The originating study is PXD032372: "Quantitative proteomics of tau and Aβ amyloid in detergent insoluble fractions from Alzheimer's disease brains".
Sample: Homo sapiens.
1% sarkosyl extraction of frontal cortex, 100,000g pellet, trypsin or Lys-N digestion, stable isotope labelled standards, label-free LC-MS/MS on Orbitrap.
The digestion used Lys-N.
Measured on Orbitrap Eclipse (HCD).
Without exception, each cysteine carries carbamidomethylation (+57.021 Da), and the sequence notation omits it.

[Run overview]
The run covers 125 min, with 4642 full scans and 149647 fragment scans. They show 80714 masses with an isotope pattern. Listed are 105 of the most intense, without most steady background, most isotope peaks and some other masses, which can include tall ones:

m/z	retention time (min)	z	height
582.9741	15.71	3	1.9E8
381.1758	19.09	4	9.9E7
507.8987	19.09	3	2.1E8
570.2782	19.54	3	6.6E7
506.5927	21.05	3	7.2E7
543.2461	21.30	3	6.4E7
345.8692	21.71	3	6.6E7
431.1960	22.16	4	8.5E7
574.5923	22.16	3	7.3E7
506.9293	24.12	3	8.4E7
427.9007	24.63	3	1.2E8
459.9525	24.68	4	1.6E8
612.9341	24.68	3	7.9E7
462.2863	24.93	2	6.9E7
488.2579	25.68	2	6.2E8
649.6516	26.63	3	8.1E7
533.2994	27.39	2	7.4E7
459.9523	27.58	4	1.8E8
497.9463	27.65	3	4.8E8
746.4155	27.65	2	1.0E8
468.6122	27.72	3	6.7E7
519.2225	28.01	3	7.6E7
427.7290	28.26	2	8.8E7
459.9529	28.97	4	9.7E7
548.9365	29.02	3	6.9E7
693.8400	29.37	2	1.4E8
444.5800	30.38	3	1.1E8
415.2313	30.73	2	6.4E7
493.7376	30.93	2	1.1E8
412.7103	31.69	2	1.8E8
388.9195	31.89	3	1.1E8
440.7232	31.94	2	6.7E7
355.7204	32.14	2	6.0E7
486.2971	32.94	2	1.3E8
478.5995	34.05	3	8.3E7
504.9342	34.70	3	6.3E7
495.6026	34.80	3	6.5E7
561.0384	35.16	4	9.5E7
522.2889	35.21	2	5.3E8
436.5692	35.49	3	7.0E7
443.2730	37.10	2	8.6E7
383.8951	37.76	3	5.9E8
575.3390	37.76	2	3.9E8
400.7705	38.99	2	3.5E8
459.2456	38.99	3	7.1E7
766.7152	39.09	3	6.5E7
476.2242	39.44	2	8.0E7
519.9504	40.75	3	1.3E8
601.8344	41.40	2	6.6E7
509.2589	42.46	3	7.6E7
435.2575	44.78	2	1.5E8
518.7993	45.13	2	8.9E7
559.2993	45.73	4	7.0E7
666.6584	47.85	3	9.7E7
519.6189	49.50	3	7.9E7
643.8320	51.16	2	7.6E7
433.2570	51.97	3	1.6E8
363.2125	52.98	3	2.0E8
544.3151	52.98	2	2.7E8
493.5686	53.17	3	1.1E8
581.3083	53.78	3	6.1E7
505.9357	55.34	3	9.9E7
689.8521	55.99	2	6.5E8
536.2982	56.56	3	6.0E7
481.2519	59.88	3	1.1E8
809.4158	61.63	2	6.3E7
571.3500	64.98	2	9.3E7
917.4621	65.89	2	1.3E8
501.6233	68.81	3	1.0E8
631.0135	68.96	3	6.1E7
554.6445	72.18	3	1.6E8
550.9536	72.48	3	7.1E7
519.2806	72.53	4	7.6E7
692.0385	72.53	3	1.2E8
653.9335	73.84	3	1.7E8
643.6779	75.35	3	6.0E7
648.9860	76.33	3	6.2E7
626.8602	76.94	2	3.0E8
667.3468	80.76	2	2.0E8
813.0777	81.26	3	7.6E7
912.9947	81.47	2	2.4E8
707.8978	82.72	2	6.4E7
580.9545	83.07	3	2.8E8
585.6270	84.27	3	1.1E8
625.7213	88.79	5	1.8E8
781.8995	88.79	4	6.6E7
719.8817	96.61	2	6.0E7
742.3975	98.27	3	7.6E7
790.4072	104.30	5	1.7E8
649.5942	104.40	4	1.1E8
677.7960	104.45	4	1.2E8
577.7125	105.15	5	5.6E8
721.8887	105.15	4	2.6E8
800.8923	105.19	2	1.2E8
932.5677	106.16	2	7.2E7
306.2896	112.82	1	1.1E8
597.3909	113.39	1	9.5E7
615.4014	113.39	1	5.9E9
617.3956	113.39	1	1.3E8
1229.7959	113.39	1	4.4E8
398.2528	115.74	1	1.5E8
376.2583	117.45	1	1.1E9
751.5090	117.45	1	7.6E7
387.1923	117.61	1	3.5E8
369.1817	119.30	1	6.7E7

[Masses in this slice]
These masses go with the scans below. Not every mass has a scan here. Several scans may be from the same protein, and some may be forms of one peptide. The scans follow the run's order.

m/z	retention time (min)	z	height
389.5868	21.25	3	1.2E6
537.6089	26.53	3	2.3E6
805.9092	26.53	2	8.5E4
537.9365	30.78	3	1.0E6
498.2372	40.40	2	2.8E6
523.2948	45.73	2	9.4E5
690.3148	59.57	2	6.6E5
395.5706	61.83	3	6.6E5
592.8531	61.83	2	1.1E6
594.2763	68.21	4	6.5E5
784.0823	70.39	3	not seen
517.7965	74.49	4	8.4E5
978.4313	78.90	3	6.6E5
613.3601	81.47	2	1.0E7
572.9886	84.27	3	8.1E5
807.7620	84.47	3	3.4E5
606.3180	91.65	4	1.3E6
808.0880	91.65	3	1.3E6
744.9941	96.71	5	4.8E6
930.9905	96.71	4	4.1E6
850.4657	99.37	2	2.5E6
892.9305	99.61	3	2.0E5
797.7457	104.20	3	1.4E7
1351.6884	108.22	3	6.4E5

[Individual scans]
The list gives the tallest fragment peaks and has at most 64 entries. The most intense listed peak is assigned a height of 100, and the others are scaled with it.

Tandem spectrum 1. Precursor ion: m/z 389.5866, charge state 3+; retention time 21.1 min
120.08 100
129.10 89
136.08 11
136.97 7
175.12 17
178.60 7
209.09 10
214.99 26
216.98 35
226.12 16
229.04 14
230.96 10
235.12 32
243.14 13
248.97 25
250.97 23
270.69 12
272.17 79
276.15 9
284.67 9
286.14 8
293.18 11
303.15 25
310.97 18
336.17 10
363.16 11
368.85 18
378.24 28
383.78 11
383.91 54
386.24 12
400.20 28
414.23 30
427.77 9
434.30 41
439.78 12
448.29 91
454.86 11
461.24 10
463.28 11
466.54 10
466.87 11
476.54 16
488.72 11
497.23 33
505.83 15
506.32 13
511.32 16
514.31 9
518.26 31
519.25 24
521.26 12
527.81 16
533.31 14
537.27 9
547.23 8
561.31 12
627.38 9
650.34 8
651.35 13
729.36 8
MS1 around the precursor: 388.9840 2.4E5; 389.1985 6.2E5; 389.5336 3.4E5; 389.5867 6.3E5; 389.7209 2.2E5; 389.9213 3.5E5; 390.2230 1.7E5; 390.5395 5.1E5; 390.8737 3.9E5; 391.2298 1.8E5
Fragment matches: 175.12 = y1; 272.17 = y2; 514.31 = y4; 627.38 = y5; 270.69 = b4++; 383.78 = b6++; 448.29 = b7++; 511.32 = y8-NH3++; 439.78 = b7-NH3++; 383.91 = precursor-NH3+++
Putative IDs:
#1 KRVRIIEPR [99%]

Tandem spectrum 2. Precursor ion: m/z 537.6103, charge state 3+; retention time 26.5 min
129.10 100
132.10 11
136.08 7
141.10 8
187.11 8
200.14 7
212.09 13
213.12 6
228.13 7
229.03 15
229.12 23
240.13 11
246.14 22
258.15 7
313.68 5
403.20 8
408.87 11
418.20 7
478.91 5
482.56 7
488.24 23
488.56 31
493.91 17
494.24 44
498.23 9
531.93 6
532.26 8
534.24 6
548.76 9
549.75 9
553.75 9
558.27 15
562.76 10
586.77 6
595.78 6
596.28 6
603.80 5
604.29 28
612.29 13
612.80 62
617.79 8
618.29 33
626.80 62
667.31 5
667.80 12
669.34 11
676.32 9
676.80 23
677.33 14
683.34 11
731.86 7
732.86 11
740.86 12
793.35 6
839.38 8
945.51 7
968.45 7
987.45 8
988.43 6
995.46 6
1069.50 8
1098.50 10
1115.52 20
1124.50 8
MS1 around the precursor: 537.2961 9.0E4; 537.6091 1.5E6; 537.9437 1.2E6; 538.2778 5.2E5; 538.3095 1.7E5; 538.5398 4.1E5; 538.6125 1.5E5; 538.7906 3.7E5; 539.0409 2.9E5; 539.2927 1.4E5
Fragment matches: 132.10 = y1; 246.14 = y2; 968.45 = y8; 1069.50 = y9; 677.33 = y12++; 258.15 = b2; 1115.52 = b10; 558.27 = b10++; 626.80 = b11++; 683.34 = b12++; 228.13 = y2-H2O; 229.12 = y2-NH3; 732.86 = y13-H2O++; 240.13 = b2-H2O; 313.68 = b6-NH3++; 1098.50 = b10-NH3; 549.75 = b10-NH3++; 617.79 = b11-H2O++; 618.29 = b11-NH3++; 731.86 = b13-NH3++; 531.93 = precursor-NH3+++; 532.26 = precursor-NH3+++ 13C
Putative IDs:
#1 KEGVKTENNDHINL [99%]

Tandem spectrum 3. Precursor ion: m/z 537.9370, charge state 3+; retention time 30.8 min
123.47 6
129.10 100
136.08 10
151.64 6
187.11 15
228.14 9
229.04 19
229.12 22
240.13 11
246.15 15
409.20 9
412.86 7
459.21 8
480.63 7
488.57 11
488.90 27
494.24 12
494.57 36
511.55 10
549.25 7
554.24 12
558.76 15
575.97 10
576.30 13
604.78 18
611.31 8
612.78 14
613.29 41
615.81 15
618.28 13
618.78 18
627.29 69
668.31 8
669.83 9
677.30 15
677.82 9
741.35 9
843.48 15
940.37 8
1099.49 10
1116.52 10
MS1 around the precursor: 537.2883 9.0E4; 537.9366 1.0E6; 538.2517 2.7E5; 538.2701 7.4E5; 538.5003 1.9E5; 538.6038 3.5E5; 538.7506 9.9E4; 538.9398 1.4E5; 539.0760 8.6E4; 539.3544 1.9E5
Fragment matches: 246.15 = y2; 611.31 = y5; 677.82 = y12++; 1116.52 = b10; 558.76 = b10++; 627.29 = b11++; 229.12 = y2-NH3; 240.13 = b2-H2O; 1099.49 = b10-NH3; 618.28 = b11-H2O++; 618.78 = b11-NH3++
Putative IDs:
#1 KEGVKTENN(+0.98)DHINL [45%]
#2 KEGVKTEN(+0.98)NDHINL [40%]
#3 anything else [15%]
The site of the modification is ambiguous.

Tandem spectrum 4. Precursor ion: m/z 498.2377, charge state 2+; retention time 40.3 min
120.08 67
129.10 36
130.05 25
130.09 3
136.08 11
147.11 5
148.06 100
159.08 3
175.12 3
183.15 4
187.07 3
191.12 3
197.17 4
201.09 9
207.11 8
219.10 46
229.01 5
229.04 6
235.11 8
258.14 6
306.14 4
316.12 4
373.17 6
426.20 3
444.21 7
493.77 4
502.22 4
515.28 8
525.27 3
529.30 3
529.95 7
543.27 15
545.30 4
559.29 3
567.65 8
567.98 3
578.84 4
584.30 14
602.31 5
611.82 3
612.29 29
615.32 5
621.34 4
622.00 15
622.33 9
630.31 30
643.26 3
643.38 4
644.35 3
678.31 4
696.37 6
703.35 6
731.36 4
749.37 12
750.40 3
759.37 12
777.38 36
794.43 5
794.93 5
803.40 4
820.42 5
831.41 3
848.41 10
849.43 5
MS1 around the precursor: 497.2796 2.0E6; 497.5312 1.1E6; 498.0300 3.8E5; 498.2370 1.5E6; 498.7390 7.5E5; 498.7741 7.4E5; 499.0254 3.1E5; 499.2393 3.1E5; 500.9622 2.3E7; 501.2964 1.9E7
Fragment matches: 148.06 = y1; 219.10 = y2; 258.14 = b2; 373.17 = b3; 444.21 = b4; 543.27 = b5; 630.31 = b6; 777.38 = b7; 848.41 = b8; 130.05 = y1-H2O; 201.09 = y2-H2O; 426.20 = b4-H2O; 525.27 = b5-H2O; 612.29 = b6-H2O; 759.37 = b7-H2O; 515.28 = a5; 820.42 = a8; 159.08 = internal DA-CO; 187.07 = internal DA; 207.11 = internal SF-CO; 235.11 = internal SF; 306.14 = internal SFA; 316.12 = internal EDA; 120.08 = F immonium
Putative IDs:
#1 KEDAVSFAE [99%]

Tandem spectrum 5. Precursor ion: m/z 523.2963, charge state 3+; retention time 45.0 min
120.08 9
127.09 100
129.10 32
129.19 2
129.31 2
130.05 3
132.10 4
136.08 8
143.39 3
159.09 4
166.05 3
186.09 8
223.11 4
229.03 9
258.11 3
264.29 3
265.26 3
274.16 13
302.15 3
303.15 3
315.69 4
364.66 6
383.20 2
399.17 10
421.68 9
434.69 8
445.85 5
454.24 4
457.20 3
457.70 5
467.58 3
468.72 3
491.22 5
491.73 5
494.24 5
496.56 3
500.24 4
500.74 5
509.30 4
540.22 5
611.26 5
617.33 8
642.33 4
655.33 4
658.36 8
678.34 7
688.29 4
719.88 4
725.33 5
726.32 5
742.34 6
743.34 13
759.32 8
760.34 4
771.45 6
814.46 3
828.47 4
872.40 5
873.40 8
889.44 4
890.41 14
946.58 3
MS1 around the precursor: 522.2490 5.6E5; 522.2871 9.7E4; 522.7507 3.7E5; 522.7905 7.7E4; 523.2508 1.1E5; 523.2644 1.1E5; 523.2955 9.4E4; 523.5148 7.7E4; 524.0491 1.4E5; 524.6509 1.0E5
Fragment matches: none
Putative IDs: no peptide assigned

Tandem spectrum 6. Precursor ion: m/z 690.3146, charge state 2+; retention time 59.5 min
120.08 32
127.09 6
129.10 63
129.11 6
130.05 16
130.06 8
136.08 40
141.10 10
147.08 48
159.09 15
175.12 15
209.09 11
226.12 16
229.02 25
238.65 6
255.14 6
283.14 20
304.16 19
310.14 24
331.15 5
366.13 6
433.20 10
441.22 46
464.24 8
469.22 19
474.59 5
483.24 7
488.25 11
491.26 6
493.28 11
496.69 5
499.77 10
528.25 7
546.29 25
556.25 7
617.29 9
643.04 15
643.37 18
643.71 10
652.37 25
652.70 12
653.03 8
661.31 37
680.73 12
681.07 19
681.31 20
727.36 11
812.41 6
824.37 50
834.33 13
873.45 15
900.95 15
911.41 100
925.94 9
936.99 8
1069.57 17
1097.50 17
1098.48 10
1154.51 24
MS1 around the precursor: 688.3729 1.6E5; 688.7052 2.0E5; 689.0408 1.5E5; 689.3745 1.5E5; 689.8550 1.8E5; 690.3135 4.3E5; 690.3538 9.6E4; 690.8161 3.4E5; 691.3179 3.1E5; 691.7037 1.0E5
Fragment matches: 175.12 = y1; 304.16 = y2; 433.20 = y3; 546.29 = y4; 661.31 = y5; 824.37 = y6; 911.41 = y7; 1097.50 = y8; 1154.51 = y9; 226.12 = b2; 283.14 = b3; 469.22 = b4; 556.25 = b5; 834.33 = b7; 209.09 = b2-NH3; 255.14 = a3; 441.22 = a4; 528.25 = a5; 681.31 = precursor-H2O++; 366.13 = internal SYD; 129.11 = R immonium; 136.08 = Y immonium; 159.09 = W immonium
Putative IDs:
#1 KN(-17.03)GWSYDIEER [75%]
#2 anything else [25%]

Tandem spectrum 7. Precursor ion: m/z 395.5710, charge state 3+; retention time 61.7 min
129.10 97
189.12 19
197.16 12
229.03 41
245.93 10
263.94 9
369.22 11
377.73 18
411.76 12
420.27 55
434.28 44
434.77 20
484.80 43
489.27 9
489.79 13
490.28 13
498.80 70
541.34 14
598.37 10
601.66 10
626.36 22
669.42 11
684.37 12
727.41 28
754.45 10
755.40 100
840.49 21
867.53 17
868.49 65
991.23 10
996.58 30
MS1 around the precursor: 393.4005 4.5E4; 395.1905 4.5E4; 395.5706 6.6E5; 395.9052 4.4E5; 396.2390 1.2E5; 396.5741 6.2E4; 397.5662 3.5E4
Fragment matches: 189.12 = y2; 754.45 = b7; 377.73 = b7++; 867.53 = b8; 434.28 = b8++; 996.58 = b9; 498.80 = b9++; 369.22 = b7-NH3++; 489.79 = b9-H2O++; 490.28 = b9-NH3++
Putative IDs:
#1 KIADRLGLELG [90%]

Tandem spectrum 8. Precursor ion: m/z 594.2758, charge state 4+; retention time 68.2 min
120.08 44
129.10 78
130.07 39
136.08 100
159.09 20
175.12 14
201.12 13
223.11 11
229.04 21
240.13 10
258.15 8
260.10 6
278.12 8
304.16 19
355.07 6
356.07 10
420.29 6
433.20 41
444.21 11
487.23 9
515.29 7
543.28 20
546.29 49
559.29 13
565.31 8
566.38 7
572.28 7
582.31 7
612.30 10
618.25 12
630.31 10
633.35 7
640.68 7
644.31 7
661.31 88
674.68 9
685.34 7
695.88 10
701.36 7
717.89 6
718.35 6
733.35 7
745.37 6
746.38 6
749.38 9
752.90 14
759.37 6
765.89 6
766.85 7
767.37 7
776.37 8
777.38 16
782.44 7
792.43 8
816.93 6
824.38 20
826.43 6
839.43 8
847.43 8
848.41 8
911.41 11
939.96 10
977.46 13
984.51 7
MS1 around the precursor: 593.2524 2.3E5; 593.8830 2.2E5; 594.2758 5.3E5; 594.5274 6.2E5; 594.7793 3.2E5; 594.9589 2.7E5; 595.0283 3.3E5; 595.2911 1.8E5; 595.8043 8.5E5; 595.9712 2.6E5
Against scan 4, the neutral mass is about 1378.61 Da heavier. Recurring here: that scan's b2, b4, b5, b6, b7 and b8.
Fragment matches: 175.12 = y1; 304.16 = y2; 433.20 = y3; 546.29 = y4; 661.31 = y5; 824.38 = y6; 911.41 = y7; 644.31 = y16+++; 258.15 = b2; 444.21 = b4; 543.28 = b5; 630.31 = b6; 777.38 = b7; 848.41 = b8; 977.46 = b9; 240.13 = b2-H2O; 612.30 = b6-H2O; 759.37 = b7-H2O; 766.85 = b14-H2O++; 749.38 = a7; 487.23 = internal KN(+0.98)GW; 120.08 = F immonium; 136.08 = Y immonium; 159.09 = W immonium
Putative IDs:
#1 KEDAVSFAEKN(+0.98)GWSYDIEER [90%]

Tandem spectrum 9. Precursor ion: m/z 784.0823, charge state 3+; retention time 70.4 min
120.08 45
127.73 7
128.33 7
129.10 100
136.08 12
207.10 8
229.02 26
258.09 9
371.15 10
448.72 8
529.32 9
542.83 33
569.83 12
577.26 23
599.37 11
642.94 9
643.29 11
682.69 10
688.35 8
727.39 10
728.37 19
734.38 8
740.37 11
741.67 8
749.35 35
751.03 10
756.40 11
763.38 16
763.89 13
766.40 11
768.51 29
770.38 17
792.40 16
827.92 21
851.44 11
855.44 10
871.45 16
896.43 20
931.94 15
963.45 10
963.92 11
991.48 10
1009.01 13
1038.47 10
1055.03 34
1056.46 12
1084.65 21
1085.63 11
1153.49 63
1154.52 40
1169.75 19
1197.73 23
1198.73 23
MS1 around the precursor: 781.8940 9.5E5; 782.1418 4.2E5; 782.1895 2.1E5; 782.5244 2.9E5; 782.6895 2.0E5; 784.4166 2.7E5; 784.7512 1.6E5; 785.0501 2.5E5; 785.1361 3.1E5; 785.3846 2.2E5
Fragment matches: 749.35 = y6; 896.43 = y7; 448.72 = y7++; 1056.46 = y8; 1153.49 = y9; 577.26 = y9++; 1055.03 = y19++; 1084.65 = b11; 542.83 = b11++; 1197.73 = b12; 599.37 = b12++; 120.08 = F immonium; 136.08 = Y immonium; 1198.73 = b12 13C
Putative IDs:
#1 KIASASRVTAVIPCFPYARQD [90%]

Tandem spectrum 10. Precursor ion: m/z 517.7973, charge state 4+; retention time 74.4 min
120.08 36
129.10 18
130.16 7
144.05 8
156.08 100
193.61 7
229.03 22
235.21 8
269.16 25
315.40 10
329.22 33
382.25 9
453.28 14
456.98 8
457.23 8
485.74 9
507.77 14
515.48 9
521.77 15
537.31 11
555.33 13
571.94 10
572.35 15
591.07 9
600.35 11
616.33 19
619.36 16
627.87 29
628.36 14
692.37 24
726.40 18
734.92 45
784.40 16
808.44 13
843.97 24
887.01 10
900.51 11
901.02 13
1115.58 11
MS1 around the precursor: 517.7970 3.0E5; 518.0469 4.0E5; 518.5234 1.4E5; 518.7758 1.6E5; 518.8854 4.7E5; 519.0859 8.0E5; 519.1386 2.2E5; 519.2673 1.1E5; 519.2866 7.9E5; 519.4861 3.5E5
Fragment matches: 156.08 = y1; 269.16 = y2; 382.25 = y3; 453.28 = y4; 600.35 = y5; 692.37 = y12++; 572.35 = b5; 627.87 = b11++; 734.92 = b13++; 808.44 = b14++; 843.97 = b15++; 900.51 = b16++; 555.33 = b5-NH3; 619.36 = b11-NH3++; 726.40 = b13-NH3++; 120.08 = F immonium
Putative IDs:
#1 KRVTSIADRLNVDFALIH [90%]

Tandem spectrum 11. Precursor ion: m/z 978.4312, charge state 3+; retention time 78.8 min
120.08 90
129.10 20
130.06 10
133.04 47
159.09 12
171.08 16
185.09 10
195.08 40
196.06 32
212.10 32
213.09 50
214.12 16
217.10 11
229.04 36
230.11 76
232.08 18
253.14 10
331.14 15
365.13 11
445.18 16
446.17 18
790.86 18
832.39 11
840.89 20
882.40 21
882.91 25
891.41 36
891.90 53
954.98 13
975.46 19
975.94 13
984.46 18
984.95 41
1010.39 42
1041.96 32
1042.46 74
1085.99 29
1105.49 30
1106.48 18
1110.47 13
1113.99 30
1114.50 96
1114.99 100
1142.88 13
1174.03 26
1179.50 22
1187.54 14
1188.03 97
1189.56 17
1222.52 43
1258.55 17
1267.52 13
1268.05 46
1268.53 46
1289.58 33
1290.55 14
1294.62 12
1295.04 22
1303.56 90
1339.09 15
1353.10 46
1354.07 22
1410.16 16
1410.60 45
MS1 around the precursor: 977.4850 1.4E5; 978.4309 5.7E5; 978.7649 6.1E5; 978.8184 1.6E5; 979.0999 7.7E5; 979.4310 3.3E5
Fragment matches: 230.11 = y2; 1010.39 = b8; 840.89 = b14++; 891.41 = b15++; 984.46 = b16++; 1041.96 = b17++; 1113.99 = b19++; 1187.54 = b20++; 1267.52 = b21++; 212.10 = y2-H2O; 213.09 = y2-NH3; 882.40 = b15-H2O++; 882.91 = b15-NH3++; 975.46 = b16-H2O++; 975.94 = b16-NH3++; 1105.49 = b19-NH3++; 1258.55 = b21-H2O++; 331.14 = internal CAV; 365.13 = internal GFC; 446.17 = internal WDSG; 120.08 = F immonium; 133.04 = C(cam) immonium; 159.09 = W immonium; 891.90 = b15++ 13C; 1042.46 = b17++ 13C
Putative IDs:
#1 KADQCYEDVRVSQTTWDSGFCAVNP [90%]

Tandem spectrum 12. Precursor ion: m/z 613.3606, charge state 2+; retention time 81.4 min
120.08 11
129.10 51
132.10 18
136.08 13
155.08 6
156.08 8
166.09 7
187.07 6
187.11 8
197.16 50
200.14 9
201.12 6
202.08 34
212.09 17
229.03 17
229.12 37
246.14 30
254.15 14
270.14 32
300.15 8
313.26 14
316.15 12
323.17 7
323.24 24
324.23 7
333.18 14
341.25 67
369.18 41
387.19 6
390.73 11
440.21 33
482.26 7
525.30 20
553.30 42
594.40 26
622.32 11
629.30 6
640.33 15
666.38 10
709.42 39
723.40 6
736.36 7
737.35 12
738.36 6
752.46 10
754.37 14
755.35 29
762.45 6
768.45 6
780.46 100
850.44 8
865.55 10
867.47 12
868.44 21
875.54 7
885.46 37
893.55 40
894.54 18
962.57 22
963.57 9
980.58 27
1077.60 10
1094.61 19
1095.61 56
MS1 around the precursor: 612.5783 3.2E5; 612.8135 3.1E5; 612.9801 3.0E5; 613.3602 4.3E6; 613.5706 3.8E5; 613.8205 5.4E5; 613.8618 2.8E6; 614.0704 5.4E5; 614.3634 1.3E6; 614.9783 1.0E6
Fragment matches: 132.10 = y1; 246.14 = y2; 333.18 = y3; 885.46 = y9; 341.25 = b3; 594.40 = b6; 709.42 = b7; 780.46 = b8; 390.73 = b8++; 893.55 = b9; 980.58 = b10; 1094.61 = b11; 229.12 = y2-NH3; 316.15 = y3-NH3; 868.44 = y9-NH3; 323.24 = b3-H2O; 324.23 = b3-NH3; 762.45 = b8-H2O; 875.54 = b9-H2O; 313.26 = a3; 752.46 = a8; 865.55 = a9; 155.08 = internal PG; 187.07 = internal DA; 201.12 = internal LS; 202.08 = internal SN; 254.15 = internal PGV; 300.15 = internal DAL; 369.18 = internal PGVD; 387.19 = internal DALS; 440.21 = internal PGVDA; 553.30 = internal PGVDAL
Putative IDs:
#1 KVLPGVDALSNI [99%]

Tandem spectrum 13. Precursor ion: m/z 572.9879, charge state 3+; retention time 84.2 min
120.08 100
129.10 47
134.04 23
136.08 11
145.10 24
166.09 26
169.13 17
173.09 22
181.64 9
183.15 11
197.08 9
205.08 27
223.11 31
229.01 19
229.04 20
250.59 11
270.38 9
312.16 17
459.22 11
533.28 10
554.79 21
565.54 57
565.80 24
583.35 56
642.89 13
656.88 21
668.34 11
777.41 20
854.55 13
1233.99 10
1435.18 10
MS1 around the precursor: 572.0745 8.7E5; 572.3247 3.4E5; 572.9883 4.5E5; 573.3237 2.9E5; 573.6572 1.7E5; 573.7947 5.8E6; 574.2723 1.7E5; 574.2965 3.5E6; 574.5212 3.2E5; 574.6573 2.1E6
Fragment matches: 134.04 = y1; 205.08 = y2; 854.55 = b8; 583.35 = b11++; 656.88 = b12++; 312.16 = internal PVD; 459.22 = internal PVDF; 120.08 = F immonium
Putative IDs:
#1 KNGVKITLPVDFVTAD [90%]

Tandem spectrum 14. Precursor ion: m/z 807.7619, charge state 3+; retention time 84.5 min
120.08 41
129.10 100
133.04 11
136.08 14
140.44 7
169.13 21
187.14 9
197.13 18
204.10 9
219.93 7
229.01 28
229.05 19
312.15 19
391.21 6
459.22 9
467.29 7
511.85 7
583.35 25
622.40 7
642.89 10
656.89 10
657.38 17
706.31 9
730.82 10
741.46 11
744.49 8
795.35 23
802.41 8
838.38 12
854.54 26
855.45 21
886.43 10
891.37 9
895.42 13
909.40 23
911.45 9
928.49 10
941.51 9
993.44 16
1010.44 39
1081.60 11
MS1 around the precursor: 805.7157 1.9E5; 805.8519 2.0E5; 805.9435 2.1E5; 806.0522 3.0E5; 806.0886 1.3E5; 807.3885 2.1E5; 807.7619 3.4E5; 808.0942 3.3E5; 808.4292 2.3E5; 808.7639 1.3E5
Relative to scan 13, this peptide measures about 704.32 Da heavier. Shared peaks include scan 13's b8, b11++ and b12++. Moved by the same mass: that scan's y2 to 909.40 (y8 here).
Fragment matches: 204.10 = y2; 909.40 = y8; 1010.44 = y9; 741.46 = b7; 854.54 = b8; 583.35 = b11++; 656.89 = b12++; 706.31 = y6-NH3; 622.40 = b6-H2O; 312.15 = internal PVD; 120.08 = F immonium
Putative IDs:
#1 KNGVKITLPVDFVTADKFDENA [90%]

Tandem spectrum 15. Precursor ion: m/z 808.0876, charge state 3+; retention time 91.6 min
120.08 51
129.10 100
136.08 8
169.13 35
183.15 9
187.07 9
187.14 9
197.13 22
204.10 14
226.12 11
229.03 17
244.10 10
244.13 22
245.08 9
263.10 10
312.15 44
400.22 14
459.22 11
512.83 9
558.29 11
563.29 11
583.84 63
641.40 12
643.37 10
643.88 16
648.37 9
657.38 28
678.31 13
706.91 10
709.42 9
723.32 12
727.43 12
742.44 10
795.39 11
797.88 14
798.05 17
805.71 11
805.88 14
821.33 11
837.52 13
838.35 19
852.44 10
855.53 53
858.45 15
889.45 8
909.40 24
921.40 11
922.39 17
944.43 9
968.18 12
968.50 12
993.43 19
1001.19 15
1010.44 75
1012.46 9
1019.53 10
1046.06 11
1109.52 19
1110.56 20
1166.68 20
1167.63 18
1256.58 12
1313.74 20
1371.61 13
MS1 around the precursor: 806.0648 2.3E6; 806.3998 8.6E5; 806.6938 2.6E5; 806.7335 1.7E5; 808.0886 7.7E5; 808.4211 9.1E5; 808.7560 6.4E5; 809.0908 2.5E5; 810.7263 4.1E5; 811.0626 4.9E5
Relative to scan 14, the neutral mass is about 0.98 Da heavier. Shared peaks include that scan's y2, y8 and y9. Moved by the same mass, divided by the ion's charge: that scan's b7 to 742.44, b8 to 855.53, b11++ to 583.84, b12++ to 657.38.
Fragment matches: 204.10 = y2; 838.35 = y7; 909.40 = y8; 1010.44 = y9; 1109.52 = y10; 1256.58 = y11; 1371.61 = y12; 244.13 = b2; 400.22 = b4; 641.40 = b6; 742.44 = b7; 855.53 = b8; 1166.68 = b11; 583.84 = b11++; 1313.74 = b12; 657.38 = b12++; 706.91 = b13++; 187.07 = y2-NH3; 821.33 = y7-NH3; 226.12 = b2-H2O; 837.52 = b8-H2O; 648.37 = b12-H2O++; 169.13 = internal PV-CO; 197.13 = internal PV; 245.08 = internal DE; 263.10 = internal DF; 312.15 = internal PVD; 558.29 = internal PVDFV; 120.08 = F immonium
Putative IDs:
#1 KN(+0.98)GVKITLPVDFVTADKFDENA [98%]

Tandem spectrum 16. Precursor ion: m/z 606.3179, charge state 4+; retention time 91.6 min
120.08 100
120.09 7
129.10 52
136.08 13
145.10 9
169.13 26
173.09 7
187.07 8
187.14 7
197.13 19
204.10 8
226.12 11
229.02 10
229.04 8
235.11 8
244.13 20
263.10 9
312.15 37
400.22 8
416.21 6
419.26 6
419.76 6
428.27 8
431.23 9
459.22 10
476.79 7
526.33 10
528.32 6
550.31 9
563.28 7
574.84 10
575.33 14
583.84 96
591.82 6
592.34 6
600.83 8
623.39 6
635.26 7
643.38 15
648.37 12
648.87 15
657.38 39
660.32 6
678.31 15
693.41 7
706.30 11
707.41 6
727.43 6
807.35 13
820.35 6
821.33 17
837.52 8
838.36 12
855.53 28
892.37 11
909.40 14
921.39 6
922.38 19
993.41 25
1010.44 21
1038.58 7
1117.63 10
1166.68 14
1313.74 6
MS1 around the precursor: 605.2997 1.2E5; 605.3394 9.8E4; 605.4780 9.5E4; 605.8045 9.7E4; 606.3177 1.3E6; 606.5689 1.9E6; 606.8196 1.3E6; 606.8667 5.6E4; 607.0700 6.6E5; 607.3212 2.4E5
Same neutral mass as scan 15, in a different charge state and at about the same time. The peaks in common include that scan's b11, b11++, b12, b12++, y2, y7, y8 and y9.
Fragment matches: 204.10 = y2; 838.36 = y7; 909.40 = y8; 1010.44 = y9; 244.13 = b2; 400.22 = b4; 528.32 = b5; 855.53 = b8; 428.27 = b8++; 476.79 = b9++; 526.33 = b10++; 1166.68 = b11; 583.84 = b11++; 1313.74 = b12; 657.38 = b12++; 187.07 = y2-NH3; 706.30 = y6-NH3; 820.35 = y7-H2O; 821.33 = y7-NH3; 892.37 = y8-NH3; 993.41 = y9-NH3; 226.12 = b2-H2O; 623.39 = b6-H2O; 837.52 = b8-H2O; 419.26 = b8-H2O++; 419.76 = b8-NH3++; 574.84 = b11-H2O++; 575.33 = b11-NH3++; 648.37 = b12-H2O++; 145.10 = internal TA-CO; 169.13 = internal PV-CO; 173.09 = internal TA; 197.13 = internal PV; 235.11 = internal DF-CO; 263.10 = internal DF; 312.15 = internal PVD; 416.21 = internal TADK; 459.22 = internal PVDF; 120.08 = F immonium; 648.87 = b12-H2O++ 13C
Putative IDs:
#1 KN(+0.98)GVKITLPVDFVTADKFDENA [98%]

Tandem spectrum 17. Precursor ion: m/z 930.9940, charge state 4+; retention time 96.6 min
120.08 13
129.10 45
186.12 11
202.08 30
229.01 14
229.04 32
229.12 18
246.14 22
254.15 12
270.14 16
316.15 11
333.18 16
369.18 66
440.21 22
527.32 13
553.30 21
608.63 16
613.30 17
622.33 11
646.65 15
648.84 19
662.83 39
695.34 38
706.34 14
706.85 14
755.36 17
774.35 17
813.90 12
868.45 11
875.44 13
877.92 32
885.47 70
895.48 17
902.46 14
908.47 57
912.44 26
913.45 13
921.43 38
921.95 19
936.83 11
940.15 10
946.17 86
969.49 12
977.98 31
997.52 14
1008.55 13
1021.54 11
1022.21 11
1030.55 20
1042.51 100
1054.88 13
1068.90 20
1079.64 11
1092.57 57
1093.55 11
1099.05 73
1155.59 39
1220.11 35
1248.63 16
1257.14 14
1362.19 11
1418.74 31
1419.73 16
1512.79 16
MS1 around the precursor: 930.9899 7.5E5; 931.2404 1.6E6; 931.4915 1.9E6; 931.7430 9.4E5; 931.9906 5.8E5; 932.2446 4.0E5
Relative to scan 12, the neutral mass is about 2495.24 Da heavier. Recurring here: scan 12's y2, y3 and y9.
Fragment matches: 246.14 = y2; 333.18 = y3; 885.47 = y9; 1021.54 = y31+++; 774.35 = b6; 613.30 = b10++; 662.83 = b11++; 706.34 = b12++; 813.90 = b15++; 877.92 = b17++; 921.43 = b18++; 977.98 = b19++; 1042.51 = b20++; 695.34 = b20+++; 1099.05 = b21++; 1155.59 = b22++; 1220.11 = b23++; 1248.63 = b24++; 875.44 = b25+++; 1362.19 = b26++; 908.47 = b26+++; 1418.74 = b27++; 946.17 = b27+++; 997.52 = b29+++; 1030.55 = b30+++; 1068.90 = b31+++; 1092.57 = b32+++; 229.12 = y2-NH3; 316.15 = y3-NH3; 868.45 = y9-NH3; 912.44 = b18-H2O++; 969.49 = b19-NH3++; 186.12 = internal GK; 202.08 = internal SN; 254.15 = internal PGV; 369.18 = internal PGVD; 440.21 = internal PGVDA; 553.30 = internal PGVDAL; 706.85 = b12++ 13C
Putative IDs:
#1 KWNTEDKVSHVSTGGGASLELLEGKVLPGVDALSNI [99%]

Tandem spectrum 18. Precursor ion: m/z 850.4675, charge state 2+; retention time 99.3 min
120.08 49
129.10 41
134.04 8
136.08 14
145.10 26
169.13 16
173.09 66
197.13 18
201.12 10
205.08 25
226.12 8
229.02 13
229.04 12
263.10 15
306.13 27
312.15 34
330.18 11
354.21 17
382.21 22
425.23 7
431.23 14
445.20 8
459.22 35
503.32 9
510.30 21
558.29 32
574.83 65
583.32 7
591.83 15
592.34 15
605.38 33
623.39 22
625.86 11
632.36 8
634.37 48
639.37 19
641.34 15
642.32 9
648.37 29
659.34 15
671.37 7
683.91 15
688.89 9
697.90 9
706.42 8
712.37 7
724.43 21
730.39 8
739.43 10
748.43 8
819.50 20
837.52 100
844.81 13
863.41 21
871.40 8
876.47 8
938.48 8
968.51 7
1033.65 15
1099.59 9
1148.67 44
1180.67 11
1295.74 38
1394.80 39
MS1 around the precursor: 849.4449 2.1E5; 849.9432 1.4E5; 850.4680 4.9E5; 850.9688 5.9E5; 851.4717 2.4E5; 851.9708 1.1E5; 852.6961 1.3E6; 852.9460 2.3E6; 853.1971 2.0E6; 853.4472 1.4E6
Relative to scan 13, this peptide measures about 17.02 Da lighter. Recurring here: scan 13's y1 and y2. Moved by the same mass, divided by the ion's charge: that scan's b8 to 837.52, b11++ to 574.83, b12++ to 648.37.
Fragment matches: 134.04 = y1; 205.08 = y2; 306.13 = y3; 863.41 = y8; 226.12 = b2; 382.21 = b4; 510.30 = b5; 623.39 = b6; 724.43 = b7; 837.52 = b8; 1033.65 = b10; 1148.67 = b11; 574.83 = b11++; 1295.74 = b12; 648.37 = b12++; 1394.80 = b13; 697.90 = b13++; 748.43 = b14++; 605.38 = b6-H2O; 706.42 = b7-H2O; 819.50 = b8-H2O; 639.37 = b12-H2O++; 688.89 = b13-H2O++; 739.43 = b14-H2O++; 354.21 = a4; 145.10 = internal TA-CO; 169.13 = internal PV-CO; 173.09 = internal TA; 197.13 = internal PV; 201.12 = internal VT; 263.10 = internal DF; 312.15 = internal PVD; 459.22 = internal PVDF; 558.29 = internal PVDFV; 659.34 = internal PVDFVT; 120.08 = F immonium
Putative IDs:
#1 KN(-17.03)GVKITLPVDFVTAD [70%]
#2 anything else [30%]

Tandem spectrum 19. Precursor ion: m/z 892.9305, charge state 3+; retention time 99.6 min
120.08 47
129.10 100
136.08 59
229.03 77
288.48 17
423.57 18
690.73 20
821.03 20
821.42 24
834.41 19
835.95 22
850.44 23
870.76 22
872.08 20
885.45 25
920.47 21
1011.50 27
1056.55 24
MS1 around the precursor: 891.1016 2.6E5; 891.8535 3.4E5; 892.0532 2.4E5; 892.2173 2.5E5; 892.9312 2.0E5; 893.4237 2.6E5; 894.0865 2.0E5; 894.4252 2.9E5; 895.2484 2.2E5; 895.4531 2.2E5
Fragment matches: none
Putative IDs: unassigned

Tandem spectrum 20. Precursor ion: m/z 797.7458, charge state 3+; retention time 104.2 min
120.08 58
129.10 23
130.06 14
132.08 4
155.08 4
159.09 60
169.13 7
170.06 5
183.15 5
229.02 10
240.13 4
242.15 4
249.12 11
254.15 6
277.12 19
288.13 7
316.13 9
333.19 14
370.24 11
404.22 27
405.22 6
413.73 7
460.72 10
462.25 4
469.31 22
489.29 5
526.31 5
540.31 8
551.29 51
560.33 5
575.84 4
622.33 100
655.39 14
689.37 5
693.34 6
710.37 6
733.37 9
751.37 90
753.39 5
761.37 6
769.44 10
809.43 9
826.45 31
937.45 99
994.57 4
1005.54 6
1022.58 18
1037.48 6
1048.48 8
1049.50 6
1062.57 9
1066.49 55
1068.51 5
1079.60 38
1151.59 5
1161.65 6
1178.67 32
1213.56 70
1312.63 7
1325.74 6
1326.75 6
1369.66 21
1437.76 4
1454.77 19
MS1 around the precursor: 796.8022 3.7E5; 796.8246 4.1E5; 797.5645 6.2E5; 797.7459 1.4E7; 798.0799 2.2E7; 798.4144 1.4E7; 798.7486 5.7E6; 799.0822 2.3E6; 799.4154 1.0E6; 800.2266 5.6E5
Fragment matches: 333.19 = y3; 404.22 = y4; 551.29 = y5; 622.33 = y6; 751.37 = y7; 937.45 = y8; 1066.49 = y9; 1213.56 = y10; 1312.63 = y11; 1369.66 = y12; 370.24 = b3; 469.31 = b4; 655.39 = b5; 769.44 = b6; 826.45 = b7; 413.73 = b7++; 462.25 = b8++; 1022.58 = b9; 1079.60 = b10; 540.31 = b10++; 1178.67 = b11; 1325.74 = b12; 1454.77 = b13; 733.37 = y7-H2O; 460.72 = y8-NH3++; 1048.48 = y9-H2O; 240.13 = b2-NH3; 120.08 = b2-H2O++; 809.43 = b7-NH3; 405.22 = b7-NH3++; 1005.54 = b9-NH3; 1062.57 = b10-NH3; 1161.65 = b11-NH3; 1437.76 = b13-NH3; 155.08 = internal GP; 242.15 = internal QI; 249.12 = internal FE-CO; 254.15 = internal GPV; 277.12 = internal FE; 288.13 = internal EW-CO; 316.13 = internal EW; 159.09 = W immonium; 1326.75 = b12 13C
Putative IDs:
#1 KQIVWNGPVGVFEWEAFARGT [99%]

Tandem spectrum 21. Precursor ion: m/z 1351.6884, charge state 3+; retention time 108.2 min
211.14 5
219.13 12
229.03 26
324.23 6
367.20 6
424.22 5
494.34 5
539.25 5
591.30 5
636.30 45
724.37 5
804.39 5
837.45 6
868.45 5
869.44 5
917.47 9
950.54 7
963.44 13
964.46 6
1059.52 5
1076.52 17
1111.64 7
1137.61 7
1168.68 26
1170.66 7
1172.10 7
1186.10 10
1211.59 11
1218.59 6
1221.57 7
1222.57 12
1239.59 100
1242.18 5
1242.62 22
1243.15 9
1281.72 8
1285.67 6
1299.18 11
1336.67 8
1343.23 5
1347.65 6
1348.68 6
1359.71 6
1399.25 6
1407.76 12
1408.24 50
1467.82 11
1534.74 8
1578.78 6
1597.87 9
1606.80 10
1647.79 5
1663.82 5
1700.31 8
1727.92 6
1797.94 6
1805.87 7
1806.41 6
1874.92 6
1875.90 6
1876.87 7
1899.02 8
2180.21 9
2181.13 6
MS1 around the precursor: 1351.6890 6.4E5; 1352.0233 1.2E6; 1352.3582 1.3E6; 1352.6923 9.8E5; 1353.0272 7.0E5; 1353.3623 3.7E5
Fragment matches: 219.13 = y2; 1111.64 = y11; 1168.68 = y12; 1467.82 = y14; 1407.76 = y28++; 963.44 = b8; 1076.52 = b9; 1239.59 = b10; 1534.74 = b13; 1221.57 = b10-H2O; 1222.57 = b10-NH3; 1211.59 = a10; 324.23 = internal PLL; 367.20 = internal PPTA
Putative IDs:
#1 KSDLFQEDLYPPTAGPDPALTAEEWLGGRDAGPLLISL [60%]
#2 anything else [40%]

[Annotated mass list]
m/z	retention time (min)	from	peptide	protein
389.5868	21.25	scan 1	KRVRIIEPR	CORO1A
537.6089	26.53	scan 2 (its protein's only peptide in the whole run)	KEGVKTENNDHINL	SUMO2 (rests on one peptide)
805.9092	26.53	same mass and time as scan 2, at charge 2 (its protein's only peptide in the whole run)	KEGVKTENNDHINL	SUMO2 (rests on one peptide)
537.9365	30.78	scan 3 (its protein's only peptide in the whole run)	KEGVKTENN(+0.98)DHINL (site uncertain)	SUMO2 (rests on one peptide)
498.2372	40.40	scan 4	KEDAVSFAE	NDUFS4
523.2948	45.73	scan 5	not assigned	-
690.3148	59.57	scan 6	KN(-17.03)GWSYDIEER (uncertain)	NDUFS4, if the peptide is right
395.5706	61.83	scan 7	KIADRLGLELG	PRPS1 (or a close relative)
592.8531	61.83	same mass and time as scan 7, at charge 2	KIADRLGLELG	PRPS1 (or a close relative)
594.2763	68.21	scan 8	KEDAVSFAEKN(+0.98)GWSYDIEER	NDUFS4
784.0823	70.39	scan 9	KIASASRVTAVIPCFPYARQD	PRPS1 (or a close relative)
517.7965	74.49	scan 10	KRVTSIADRLNVDFALIH	PRPS1
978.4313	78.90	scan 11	KADQCYEDVRVSQTTWDSGFCAVNP	CORO1A
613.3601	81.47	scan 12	KVLPGVDALSNI	PGK1
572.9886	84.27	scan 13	KNGVKITLPVDFVTAD	PGK1
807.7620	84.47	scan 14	KNGVKITLPVDFVTADKFDENA	PGK1
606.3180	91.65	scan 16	KN(+0.98)GVKITLPVDFVTADKFDENA	PGK1
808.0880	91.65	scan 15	KN(+0.98)GVKITLPVDFVTADKFDENA	PGK1
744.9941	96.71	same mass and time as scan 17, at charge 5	KWNTEDKVSHVSTGGGASLELLEGKVLPGVDALSNI	PGK1
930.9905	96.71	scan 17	KWNTEDKVSHVSTGGGASLELLEGKVLPGVDALSNI	PGK1
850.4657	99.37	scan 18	KN(-17.03)GVKITLPVDFVTAD (uncertain)	PGK1, if the peptide is right
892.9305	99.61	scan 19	not assigned	-
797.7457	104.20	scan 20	KQIVWNGPVGVFEWEAFARGT	PGK1
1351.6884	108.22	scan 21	KSDLFQEDLYPPTAGPDPALTAEEWLGGRDAGPLLISL (uncertain)	CORO1A, if the peptide is right

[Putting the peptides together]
- Scans 1 and 11: 2 peptides of Coronin-1A (CORO1A, P31146). These scans cover residues 20-44 and 198-206 of its 461 residues. Scan 21 may belong here too.
- Scans 4 and 8: 2 peptides of NADH dehydrogenase [ubiquinone] iron-sulfur protein 4, mitochondrial (NDUFS4, O43181). These scans cover residues 131-150 of its 175 residues. Scan 6 may belong here too.
- Scans 7, 9 and 10: 3 peptides of Ribose-phosphate pyrophosphokinase 1 (PRPS1, P60891). These scans cover residues 18-28, 78-98 and 176-193 of its 318 residues. 2 of the peptides could also come from a close relative.
- Scans 12, 13, 14, 15, 16, 17 and 20: 5 peptides of Phosphoglycerate kinase 1 (PGK1, P00558). These scans cover residues 275-296, 332-352 and 382-417 of its 417 residues. Scan 18 may belong here too.